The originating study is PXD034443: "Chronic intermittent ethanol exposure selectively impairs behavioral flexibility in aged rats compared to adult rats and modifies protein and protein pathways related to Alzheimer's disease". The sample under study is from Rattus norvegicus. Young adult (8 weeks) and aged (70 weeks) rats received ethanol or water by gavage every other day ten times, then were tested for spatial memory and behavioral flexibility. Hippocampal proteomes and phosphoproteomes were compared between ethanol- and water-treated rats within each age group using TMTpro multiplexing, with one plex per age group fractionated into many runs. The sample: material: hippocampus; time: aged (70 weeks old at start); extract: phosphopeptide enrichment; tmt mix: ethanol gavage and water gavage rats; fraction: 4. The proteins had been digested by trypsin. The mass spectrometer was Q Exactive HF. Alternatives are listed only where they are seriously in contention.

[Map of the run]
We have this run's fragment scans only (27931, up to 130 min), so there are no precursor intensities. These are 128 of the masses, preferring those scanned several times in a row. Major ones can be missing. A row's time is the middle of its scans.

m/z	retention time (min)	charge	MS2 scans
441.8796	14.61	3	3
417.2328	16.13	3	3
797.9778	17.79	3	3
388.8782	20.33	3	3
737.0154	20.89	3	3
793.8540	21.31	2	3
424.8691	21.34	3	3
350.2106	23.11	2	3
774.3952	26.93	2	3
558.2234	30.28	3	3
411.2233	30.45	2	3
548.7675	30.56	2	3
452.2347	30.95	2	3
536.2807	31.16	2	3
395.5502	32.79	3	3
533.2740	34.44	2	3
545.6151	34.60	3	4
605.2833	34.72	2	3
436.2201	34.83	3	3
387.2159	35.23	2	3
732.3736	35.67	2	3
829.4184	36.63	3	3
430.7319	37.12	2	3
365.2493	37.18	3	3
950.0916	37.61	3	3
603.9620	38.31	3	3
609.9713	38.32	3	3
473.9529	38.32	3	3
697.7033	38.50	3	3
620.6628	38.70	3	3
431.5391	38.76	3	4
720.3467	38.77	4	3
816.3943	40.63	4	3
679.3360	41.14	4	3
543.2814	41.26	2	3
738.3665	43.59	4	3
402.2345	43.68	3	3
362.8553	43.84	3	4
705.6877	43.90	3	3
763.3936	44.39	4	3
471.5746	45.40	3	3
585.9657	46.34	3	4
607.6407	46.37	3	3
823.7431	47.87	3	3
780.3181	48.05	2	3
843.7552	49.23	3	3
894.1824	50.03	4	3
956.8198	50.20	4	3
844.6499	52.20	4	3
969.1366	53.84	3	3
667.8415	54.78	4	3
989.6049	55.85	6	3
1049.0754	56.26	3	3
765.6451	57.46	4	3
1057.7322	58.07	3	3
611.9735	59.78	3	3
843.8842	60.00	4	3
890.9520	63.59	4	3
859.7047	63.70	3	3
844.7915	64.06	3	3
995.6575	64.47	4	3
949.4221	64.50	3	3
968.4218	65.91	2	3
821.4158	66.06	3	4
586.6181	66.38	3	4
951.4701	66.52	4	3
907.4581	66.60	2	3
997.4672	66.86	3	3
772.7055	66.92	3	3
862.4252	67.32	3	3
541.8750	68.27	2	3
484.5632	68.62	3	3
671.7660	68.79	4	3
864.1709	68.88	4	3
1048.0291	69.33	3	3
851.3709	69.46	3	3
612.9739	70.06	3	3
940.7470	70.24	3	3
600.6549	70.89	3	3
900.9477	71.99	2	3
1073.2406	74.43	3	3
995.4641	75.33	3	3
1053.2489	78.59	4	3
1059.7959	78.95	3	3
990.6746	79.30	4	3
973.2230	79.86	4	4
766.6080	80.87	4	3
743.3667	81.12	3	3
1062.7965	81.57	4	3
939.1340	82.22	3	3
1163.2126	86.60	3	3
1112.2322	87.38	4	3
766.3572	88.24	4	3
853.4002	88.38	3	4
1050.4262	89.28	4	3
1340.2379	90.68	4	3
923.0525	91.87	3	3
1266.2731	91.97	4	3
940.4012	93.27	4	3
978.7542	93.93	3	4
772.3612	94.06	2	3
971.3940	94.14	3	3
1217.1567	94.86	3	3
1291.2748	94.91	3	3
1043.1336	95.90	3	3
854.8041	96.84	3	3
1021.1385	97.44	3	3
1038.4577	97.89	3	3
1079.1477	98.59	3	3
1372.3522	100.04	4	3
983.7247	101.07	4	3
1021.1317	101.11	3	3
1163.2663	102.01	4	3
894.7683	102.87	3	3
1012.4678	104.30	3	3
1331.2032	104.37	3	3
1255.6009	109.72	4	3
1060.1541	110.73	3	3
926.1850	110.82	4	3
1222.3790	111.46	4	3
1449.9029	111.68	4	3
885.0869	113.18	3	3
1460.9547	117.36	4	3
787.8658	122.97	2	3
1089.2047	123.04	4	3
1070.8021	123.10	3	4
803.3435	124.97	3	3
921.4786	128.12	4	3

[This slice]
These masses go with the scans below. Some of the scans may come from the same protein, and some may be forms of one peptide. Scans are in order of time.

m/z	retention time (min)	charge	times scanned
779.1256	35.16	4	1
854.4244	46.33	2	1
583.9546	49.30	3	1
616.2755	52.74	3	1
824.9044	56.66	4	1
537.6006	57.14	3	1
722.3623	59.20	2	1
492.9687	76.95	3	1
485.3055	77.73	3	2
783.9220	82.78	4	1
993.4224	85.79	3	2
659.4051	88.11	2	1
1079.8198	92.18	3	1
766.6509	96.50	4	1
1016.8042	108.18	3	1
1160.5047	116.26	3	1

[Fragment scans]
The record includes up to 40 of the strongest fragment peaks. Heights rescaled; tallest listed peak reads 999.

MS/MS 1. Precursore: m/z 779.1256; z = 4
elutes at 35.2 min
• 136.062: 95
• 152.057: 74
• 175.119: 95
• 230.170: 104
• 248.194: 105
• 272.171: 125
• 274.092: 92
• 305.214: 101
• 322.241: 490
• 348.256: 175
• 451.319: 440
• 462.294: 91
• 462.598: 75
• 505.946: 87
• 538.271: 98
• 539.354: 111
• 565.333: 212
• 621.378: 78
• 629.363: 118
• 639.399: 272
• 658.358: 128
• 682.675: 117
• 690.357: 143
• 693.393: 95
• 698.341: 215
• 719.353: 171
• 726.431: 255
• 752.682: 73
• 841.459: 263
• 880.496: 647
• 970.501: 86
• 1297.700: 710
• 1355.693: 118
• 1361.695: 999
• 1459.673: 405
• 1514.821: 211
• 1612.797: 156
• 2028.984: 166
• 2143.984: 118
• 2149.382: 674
Peptide matches: {"[TMTpro]-AK[TMTpro]DS[Phospho]HQQESTNNDEDSTSK[TMTpro]": 0.99}
Peak assignments:
* 305.214 = cleaved tag
* 348.256 = a1
* 451.319 = y1
* 462.294 = b3 2+
* 538.271 = b8 3+
* 565.333 = b5-H3PO4 2+
* 629.363 = b6-H3PO4 2+
* 639.399 = y3
* 693.393 = b7-H3PO4 2+
* 726.431 = y4
* 841.459 = y5
* 970.501 = y6
* 1355.693 = b6
* 1514.821 = b8-H3PO4
* 1612.797 = b8
* 2143.984 = b13

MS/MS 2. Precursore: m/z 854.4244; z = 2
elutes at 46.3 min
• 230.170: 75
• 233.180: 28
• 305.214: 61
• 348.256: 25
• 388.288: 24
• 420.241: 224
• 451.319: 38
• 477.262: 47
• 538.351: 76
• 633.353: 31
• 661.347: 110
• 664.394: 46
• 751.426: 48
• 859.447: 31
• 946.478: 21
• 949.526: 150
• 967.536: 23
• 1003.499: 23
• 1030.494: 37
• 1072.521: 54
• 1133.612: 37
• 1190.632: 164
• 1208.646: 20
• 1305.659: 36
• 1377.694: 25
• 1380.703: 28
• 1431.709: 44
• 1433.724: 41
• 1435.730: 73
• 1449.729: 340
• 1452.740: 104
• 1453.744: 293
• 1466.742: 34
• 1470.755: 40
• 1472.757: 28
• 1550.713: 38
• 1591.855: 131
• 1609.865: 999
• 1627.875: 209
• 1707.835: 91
Peptide matches: {"[TMTpro]-DGPSPTSGS[Phospho]SK[TMTpro]": 0.99}
Peak assignments:
* 305.214 = cleaved tag
* 420.241 = b1
* 451.319 = y1
* 477.262 = b2
* 538.351 = y2
* 633.353 = a4
* 661.347 = b4
* 664.394 = y4-H3PO4
* 751.426 = y5-H3PO4
* 859.447 = b6
* 946.478 = b7
* 949.526 = y7-H3PO4
* 1003.499 = b8
* 1072.521 = b9-H3PO4
* 1133.612 = y9-H3PO4
* 1190.632 = y10-H3PO4
* 1707.835 = precursor

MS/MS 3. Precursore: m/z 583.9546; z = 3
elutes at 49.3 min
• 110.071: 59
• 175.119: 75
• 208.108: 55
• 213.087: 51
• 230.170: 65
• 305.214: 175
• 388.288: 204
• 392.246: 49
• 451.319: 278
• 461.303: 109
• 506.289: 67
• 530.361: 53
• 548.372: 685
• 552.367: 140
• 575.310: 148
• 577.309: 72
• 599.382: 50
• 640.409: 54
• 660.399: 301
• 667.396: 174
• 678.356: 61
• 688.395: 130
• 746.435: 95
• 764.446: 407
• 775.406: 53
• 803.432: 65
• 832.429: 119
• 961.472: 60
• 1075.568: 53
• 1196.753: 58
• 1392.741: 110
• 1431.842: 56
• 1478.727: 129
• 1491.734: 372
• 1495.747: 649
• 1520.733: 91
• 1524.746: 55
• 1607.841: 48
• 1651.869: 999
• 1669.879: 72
Peptide matches: {"[TMTpro]-RTEEGPTLS[Phospho]YGR": 0.90}
Peak assignments:
* 175.119 = y1
* 305.214 = cleaved tag
* 577.309 = y5-H3PO4
* 678.356 = y6-H3PO4
* 775.406 = y7-H3PO4
* 803.432 = b4-NH3
* 832.429 = y8-H3PO4
* 961.472 = y9-H3PO4
* 1075.568 = b7

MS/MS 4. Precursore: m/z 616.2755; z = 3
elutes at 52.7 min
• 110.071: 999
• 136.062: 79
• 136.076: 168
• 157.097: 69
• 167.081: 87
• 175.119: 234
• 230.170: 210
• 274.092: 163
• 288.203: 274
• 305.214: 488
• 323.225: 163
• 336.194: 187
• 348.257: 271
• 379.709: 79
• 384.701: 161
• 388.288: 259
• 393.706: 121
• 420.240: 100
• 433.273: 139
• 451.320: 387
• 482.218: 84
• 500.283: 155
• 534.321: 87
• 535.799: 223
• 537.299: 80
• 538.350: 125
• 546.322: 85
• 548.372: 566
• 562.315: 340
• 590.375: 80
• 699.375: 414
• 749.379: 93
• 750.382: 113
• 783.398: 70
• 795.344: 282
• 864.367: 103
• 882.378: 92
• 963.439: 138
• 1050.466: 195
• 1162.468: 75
Peptide matches: {"[TMTpro]-QEHSVS[Phospho]PTDFC[Carbamidomethyl]R": 0.80, "[TMTpro]-QEHS[Phospho]VSPTDFC[Carbamidomethyl]R": 0.20}
Peak assignments for the first candidate:
* 110.071 = Imm-H
* 175.119 = y1
* 305.214 = cleaved tag
* 384.701 = b4-H2O 2+
* 393.706 = b4 2+
* 433.273 = b1
* 482.218 = y3
* 534.321 = a2
* 562.315 = b2
* 699.375 = b3
* 795.344 = y6
* 864.367 = y7-H3PO4
* 963.439 = y8-H3PO4
* 1050.466 = y9-H3PO4

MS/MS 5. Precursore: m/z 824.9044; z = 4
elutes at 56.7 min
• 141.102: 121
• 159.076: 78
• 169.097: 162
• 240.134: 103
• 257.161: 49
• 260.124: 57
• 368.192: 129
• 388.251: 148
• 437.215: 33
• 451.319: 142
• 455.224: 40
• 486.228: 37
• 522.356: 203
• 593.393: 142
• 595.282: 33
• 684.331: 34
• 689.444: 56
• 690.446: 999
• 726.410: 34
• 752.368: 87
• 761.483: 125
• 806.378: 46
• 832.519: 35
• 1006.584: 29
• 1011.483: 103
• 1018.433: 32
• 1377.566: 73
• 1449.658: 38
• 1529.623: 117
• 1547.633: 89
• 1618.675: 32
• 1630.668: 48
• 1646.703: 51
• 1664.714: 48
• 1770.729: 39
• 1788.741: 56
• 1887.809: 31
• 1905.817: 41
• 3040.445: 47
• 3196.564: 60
Peptide matches: not identified

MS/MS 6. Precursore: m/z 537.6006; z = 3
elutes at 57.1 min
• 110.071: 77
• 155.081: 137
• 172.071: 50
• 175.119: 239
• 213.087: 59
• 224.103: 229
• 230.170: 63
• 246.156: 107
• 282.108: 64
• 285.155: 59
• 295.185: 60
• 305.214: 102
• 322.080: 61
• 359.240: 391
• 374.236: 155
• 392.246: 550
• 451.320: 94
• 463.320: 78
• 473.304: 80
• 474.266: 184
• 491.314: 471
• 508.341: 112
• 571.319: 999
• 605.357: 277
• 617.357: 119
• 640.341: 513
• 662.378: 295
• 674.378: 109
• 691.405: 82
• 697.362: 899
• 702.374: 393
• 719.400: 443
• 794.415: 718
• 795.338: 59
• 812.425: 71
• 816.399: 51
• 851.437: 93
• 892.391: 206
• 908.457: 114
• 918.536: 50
Peptide matches: {"[TMTpro]-SVNGGPGS[Phospho]PDLAR": 0.99}
Peak assignments:
* 155.081 = int GP
* 172.071 = int NG
* 175.119 = y1
* 213.087 = int PD
* 246.156 = y2
* 305.214 = cleaved tag
* 322.080 = int PGS[Phospho]
* 359.240 = y3
* 392.246 = b1
* 463.320 = a2
* 473.304 = b2-H2O
* 474.266 = y4
* 491.314 = b2
* 571.319 = y5
* 605.357 = b3
* 640.341 = y6-H3PO4
* 662.378 = b4
* 691.405 = a5
* 697.362 = y7-H3PO4
* 702.374 = b5-NH3
* 719.400 = b5
* 794.415 = y8-H3PO4
* 795.338 = y7
* 851.437 = y9-H3PO4
* 892.391 = y8
* 908.457 = y10-H3PO4

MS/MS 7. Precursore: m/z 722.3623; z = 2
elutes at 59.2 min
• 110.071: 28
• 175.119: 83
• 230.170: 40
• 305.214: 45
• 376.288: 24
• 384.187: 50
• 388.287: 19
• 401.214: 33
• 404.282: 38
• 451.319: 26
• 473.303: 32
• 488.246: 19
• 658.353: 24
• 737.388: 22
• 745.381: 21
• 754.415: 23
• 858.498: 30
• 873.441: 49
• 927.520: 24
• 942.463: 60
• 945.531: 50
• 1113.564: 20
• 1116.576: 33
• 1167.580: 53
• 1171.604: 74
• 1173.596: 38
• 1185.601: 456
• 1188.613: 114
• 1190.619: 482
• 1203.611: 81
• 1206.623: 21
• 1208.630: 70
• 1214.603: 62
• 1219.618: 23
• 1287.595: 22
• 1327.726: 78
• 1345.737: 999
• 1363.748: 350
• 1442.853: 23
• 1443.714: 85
Peptide matches: {"[TMTpro]-VS[Phospho]QSGLSPER": 0.90}
Peak assignments:
* 175.119 = y1
* 305.214 = cleaved tag
* 376.288 = a1
* 384.187 = y3-NH3
* 401.214 = y3
* 404.282 = b1
* 473.303 = b2-H3PO4
* 488.246 = y4
* 658.353 = y6
* 745.381 = y7
* 858.498 = b6-H3PO4
* 873.441 = y8
* 942.463 = y9-H3PO4
* 945.531 = b7-H3PO4
* 1443.714 = precursor

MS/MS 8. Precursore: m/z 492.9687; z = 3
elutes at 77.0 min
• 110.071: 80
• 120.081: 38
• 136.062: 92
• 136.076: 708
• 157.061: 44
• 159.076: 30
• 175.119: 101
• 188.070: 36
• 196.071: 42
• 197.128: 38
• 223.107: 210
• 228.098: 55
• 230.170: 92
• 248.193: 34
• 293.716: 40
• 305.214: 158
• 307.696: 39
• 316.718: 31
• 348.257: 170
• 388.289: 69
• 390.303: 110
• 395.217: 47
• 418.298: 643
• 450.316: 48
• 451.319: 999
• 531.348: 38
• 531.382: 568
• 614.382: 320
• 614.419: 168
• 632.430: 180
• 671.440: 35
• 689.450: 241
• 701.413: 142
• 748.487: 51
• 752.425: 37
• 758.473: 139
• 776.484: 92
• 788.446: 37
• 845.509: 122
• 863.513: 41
Peptide matches: {"[TMTpro]-LLTGSSYK[TMTpro]": 0.99}
Peak assignments:
* 136.076 = Imm-Y
* 159.076 = int TG
* 305.214 = cleaved tag
* 307.696 = y2 2+
* 390.303 = a1
* 418.298 = b1
* 451.319 = y1
* 531.382 = b2
* 614.382 = y2
* 614.419 = b3-H2O
* 632.430 = b3
* 671.440 = b4-H2O
* 689.450 = b4
* 701.413 = y3
* 748.487 = a5
* 758.473 = b5-H2O
* 776.484 = b5
* 788.446 = y4
* 845.509 = b6-H2O
* 863.513 = b6

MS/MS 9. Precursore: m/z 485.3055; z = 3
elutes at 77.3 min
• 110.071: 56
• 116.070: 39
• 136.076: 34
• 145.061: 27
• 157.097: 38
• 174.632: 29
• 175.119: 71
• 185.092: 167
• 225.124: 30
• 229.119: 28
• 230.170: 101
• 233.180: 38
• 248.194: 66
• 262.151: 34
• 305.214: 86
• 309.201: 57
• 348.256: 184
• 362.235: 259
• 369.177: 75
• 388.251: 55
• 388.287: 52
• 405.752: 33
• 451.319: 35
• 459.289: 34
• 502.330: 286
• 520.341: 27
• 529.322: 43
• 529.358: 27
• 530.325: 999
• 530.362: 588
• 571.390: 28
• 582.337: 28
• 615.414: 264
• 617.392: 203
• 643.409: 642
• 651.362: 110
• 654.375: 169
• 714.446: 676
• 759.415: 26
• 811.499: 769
Peptide matches: {"[TMTpro]-GPALPPK[TMTpro]S[Dehydrated]P": 0.90}
Peak assignments:
* 116.070 = y1
* 185.092 = y2
* 305.214 = cleaved tag
* 309.201 = y3 2+
* 362.235 = b1
* 459.289 = b2
* 502.330 = a3
* 530.325 = b3
* 530.362 = int PK[TMTpro]
* 615.414 = a4
* 617.392 = y3
* 643.409 = b4
* 714.446 = y4
* 811.499 = y5

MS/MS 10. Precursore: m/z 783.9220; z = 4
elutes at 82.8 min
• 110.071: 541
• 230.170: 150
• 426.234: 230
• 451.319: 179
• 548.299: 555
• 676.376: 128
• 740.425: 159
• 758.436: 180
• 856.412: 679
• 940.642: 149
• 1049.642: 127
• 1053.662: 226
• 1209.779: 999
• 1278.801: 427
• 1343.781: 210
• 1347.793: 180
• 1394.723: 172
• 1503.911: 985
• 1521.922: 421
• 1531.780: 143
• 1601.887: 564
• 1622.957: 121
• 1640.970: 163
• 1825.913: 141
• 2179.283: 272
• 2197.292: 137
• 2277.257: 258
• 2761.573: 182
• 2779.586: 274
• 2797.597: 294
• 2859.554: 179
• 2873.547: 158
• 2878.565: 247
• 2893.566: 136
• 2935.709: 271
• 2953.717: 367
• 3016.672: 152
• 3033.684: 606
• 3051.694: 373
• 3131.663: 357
Peptide matches: {"[TMTpro]-SSS[Phospho]PLPTVQLHPQS[Phospho]PTAGK[TMTpro]K[TMTpro]": 0.75, "[TMTpro]-SS[Phospho]SPLPTVQLHPQS[Phospho]PTAGK[TMTpro]K[TMTpro]": 0.10}
Peak assignments for the first candidate:
* 110.071 = Imm-H
* 426.234 = int PTVQ
* 451.319 = y1
* 548.299 = b3-H3PO4
* 676.376 = int PTVQLH
* 758.436 = b5-H3PO4
* 856.412 = b5
* 940.642 = y3
* 1209.779 = y6
* 1278.801 = y7-H3PO4
* 1394.723 = b10
* 1503.911 = y9-H3PO4
* 1531.780 = b11
* 1601.887 = y9
* 1640.970 = y10-H3PO4
* 1825.913 = b14-H3PO4
* 2179.283 = y15-H3PO4
* 2277.257 = y15

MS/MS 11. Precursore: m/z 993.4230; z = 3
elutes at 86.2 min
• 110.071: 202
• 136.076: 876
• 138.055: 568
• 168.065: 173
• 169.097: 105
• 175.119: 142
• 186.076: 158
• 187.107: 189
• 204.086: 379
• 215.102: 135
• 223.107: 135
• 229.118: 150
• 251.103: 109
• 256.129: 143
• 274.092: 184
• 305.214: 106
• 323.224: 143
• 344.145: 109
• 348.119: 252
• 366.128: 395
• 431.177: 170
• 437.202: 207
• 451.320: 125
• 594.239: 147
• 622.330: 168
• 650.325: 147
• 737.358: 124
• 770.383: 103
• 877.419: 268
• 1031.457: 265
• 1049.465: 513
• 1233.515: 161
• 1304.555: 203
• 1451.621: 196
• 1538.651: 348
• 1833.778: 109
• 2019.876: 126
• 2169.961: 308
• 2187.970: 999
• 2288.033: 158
Peptide matches: no reliable match

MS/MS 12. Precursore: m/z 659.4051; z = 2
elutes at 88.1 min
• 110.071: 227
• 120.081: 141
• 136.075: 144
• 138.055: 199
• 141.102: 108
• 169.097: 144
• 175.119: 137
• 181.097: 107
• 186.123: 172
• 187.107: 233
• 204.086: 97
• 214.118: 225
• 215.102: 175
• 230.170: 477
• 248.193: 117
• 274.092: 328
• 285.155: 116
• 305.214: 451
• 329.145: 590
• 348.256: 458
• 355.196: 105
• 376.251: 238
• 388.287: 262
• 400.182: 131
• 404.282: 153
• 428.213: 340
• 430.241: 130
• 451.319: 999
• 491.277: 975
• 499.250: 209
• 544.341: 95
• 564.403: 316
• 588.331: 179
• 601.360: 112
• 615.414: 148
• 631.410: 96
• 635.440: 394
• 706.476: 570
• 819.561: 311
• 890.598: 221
Peptide matches: {"DVNVAIAAIK[TMTpro]": 0.99}
Peak assignments:
* 186.123 = int VN-CO
* 187.107 = a2
* 214.118 = int VN
* 215.102 = b2
* 285.155 = int NVA
* 305.214 = cleaved tag
* 329.145 = b3
* 428.213 = b4
* 451.319 = y1
* 499.250 = b5
* 564.403 = y2
* 635.440 = y3
* 706.476 = y4
* 819.561 = y5
* 890.598 = y6

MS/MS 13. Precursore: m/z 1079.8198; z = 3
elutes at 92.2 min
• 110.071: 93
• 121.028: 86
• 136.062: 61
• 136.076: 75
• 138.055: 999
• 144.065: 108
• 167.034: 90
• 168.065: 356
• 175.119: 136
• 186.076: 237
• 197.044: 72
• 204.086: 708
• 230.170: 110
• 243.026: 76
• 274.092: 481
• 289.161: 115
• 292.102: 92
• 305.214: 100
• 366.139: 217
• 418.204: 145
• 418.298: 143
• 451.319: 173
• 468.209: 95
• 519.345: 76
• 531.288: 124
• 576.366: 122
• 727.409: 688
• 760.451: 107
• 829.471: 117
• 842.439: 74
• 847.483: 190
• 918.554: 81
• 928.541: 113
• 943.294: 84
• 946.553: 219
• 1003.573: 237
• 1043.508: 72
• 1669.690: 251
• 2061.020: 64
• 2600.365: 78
Peptide matches: {"[TMTpro]-LTGPSSVGPGPTDPDS[Phospho]DDDNSDPVIENR": 0.90, "[TMTpro]-LTGPSSVGPGPT[Phospho]DPDSDDDNSDPVIENR": 0.05}
Peak assignments for the first candidate:
* 175.119 = y1
* 289.161 = y2
* 305.214 = cleaved tag
* 418.204 = y3
* 418.298 = b1
* 468.209 = int PGPTD
* 519.345 = b2
* 531.288 = y4
* 576.366 = b3
* 727.409 = y6
* 760.451 = b5
* 829.471 = b6-H2O
* 842.439 = y7
* 847.483 = b6
* 918.554 = a7
* 928.541 = b7-H2O
* 946.553 = b7
* 1003.573 = b8
* 1043.508 = y9
* 1669.690 = y15-H3PO4

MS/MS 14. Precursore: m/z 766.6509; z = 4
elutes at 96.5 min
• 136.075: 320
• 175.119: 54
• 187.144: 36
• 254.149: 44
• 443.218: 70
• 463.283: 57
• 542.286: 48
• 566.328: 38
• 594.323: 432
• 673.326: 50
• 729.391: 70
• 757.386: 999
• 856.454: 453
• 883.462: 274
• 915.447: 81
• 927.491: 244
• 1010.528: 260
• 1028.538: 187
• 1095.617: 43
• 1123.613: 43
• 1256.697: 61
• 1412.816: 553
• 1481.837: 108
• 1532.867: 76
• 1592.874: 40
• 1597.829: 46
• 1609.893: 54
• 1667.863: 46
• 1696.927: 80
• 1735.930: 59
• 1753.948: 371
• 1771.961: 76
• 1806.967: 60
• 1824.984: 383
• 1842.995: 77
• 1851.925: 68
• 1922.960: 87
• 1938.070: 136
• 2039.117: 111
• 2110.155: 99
Peptide matches: {"[TMTpro]-TGMYVATLAGSQS[Phospho]PK[TMTpro]PLMVHMR": 0.95}
Peak assignments:
* 136.075 = Imm-Y
* 175.119 = y1
* 443.218 = y3
* 463.283 = b2
* 542.286 = y4
* 566.328 = a3
* 594.323 = b3
* 673.326 = y5
* 729.391 = a4
* 757.386 = b4
* 856.454 = b5
* 883.462 = y7
* 927.491 = b6
* 1010.528 = b7-H2O
* 1028.538 = b7
* 1123.613 = b8-H2O
* 1412.816 = y9
* 1481.837 = y10-H3PO4
* 1609.893 = y11-H3PO4
* 1696.927 = y12-H3PO4
* 1753.948 = y13-H3PO4
* 1824.984 = y14-H3PO4
* 1851.925 = y13
* 1922.960 = y14
* 1938.070 = y15-H3PO4
* 2039.117 = y16-H3PO4
* 2110.155 = y17-H3PO4

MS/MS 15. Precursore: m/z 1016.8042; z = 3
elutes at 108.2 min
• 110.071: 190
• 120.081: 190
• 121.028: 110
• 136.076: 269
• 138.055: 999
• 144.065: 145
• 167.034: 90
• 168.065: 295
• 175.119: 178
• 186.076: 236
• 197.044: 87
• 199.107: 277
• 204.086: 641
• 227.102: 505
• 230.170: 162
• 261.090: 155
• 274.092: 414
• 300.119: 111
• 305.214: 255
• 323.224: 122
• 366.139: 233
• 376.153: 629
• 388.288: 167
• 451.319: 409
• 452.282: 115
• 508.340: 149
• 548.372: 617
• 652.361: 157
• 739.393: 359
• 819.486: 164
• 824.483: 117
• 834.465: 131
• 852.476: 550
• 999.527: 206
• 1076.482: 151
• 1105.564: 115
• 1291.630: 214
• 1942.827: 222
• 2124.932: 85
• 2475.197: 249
Peptide matches: {"[TMTpro]-FAESLPS[Phospho]DEEGESYSK[TMTpro]EVPEM": 0.35, "[TMTpro]-FAESLPSDEEGESYS[Phospho]K[TMTpro]EVPEM": 0.20, "[TMTpro]-FAESLPSDEEGES[Phospho]YSK[TMTpro]EVPEM": 0.20, "[TMTpro]-FAESLPSDEEGESY[Phospho]SK[TMTpro]EVPEM": 0.10}
Peak assignments for the first candidate:
* 120.081 = Imm-F
* 136.076 = Imm-Y
* 261.090 = y2-H2O
* 305.214 = cleaved tag
* 376.153 = y3
* 452.282 = b1
* 652.361 = b3
* 739.393 = b4
* 824.483 = a5
* 834.465 = b5-H2O
* 852.476 = b5

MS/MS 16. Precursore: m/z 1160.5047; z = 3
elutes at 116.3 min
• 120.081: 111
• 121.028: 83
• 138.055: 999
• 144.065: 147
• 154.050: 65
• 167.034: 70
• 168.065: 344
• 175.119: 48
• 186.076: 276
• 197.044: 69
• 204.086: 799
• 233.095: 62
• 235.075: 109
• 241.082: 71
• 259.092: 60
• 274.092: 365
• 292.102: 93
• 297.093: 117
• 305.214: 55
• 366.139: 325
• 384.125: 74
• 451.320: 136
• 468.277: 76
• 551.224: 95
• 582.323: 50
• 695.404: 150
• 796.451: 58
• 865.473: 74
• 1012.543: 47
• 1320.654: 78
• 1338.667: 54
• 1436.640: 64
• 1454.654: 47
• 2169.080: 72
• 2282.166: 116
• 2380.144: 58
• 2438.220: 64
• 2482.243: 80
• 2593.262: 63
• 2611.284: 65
Peptide matches: {"[TMTpro]-YGGITS[Phospho]FENTAIEVDREIAEEEEESMM[Oxidation]": 0.80, "[TMTpro]-YGGITS[Phospho]FENTAIEVDREIAEEEEESM[Oxidation]M": 0.20}
Peak assignments for the first candidate:
* 120.081 = Imm-F
* 233.095 = y2-CH4SO
* 297.093 = y2
* 305.214 = cleaved tag
* 384.125 = y3
* 468.277 = b1
* 582.323 = b3
* 695.404 = b4
* 796.451 = b5
* 865.473 = b6-H3PO4
* 1012.543 = b7-H3PO4
* 1436.640 = b10-H2O
* 1454.654 = b10
* 2169.080 = b17-H3PO4
* 2282.166 = b18-H3PO4
* 2380.144 = b18
* 2482.243 = b20-H3PO4
* 2611.284 = b21-H3PO4

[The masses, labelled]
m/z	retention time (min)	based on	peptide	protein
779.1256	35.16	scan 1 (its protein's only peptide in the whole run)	[TMTpro]-AK[TMTpro]DS[Phospho]HQQESTNNDEDSTSK[TMTpro]	Penk (rests on one peptide)
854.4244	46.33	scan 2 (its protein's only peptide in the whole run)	[TMTpro]-DGPSPTSGS[Phospho]SK[TMTpro]	Ryr2 (rests on one peptide)
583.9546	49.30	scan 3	[TMTpro]-RTEEGPTLS[Phospho]YGR	Matr3
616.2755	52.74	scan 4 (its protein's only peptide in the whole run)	[TMTpro]-QEHSVS[Phospho]PTDFC[Carbamidomethyl]R (site uncertain)	Rhot1 (rests on one peptide)
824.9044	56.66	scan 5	unknown	-
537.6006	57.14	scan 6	[TMTpro]-SVNGGPGS[Phospho]PDLAR	Pcdh7
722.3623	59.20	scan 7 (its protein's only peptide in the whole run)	[TMTpro]-VS[Phospho]QSGLSPER	Slc30a3 (rests on one peptide)
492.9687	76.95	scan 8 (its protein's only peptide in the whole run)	[TMTpro]-LLTGSSYK[TMTpro]	Cnrip1 (rests on one peptide)
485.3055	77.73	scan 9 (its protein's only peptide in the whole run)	[TMTpro]-GPALPPK[TMTpro]S[Dehydrated]P	Zwint (rests on one peptide)
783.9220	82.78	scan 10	[TMTpro]-SSS[Phospho]PLPTVQLHPQS[Phospho]PTAGK[TMTpro]K[TMTpro] (site uncertain)	Pcdh7
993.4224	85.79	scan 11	unknown	-
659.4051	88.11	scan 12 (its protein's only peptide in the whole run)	DVNVAIAAIK[TMTpro]	Tuba8 (rests on one peptide)
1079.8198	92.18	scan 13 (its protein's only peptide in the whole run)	[TMTpro]-LTGPSSVGPGPTDPDS[Phospho]DDDNSDPVIENR (site uncertain)	Pard6a (rests on one peptide)
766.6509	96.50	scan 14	[TMTpro]-TGMYVATLAGSQS[Phospho]PK[TMTpro]PLMVHMR	Slc6a7
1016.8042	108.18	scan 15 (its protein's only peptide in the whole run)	[TMTpro]-FAESLPS[Phospho]DEEGESYSK[TMTpro]EVPEM (site uncertain)	Penk (rests on one peptide)
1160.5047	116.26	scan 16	[TMTpro]-YGGITS[Phospho]FENTAIEVDREIAEEEEESMM[Oxidation] (site uncertain)	Slc6a7

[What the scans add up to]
- Scans 1 and 15: 2 peptides of Proenkephalin-A (Penk, P04094). These scans cover residues 168-186 and 239-259 of its 269 residues.
- Scans 6 and 10: 2 peptides of Protocadherin 7 (Pcdh7, A0A8I6AB03). These scans cover residues 982-994 and 998-1017 of its 1275 residues.
- Scans 14 and 16: 2 peptides of Sodium-dependent proline transporter (Slc6a7, P28573). These scans cover residues 588-609 and 611-637 of its 637 residues.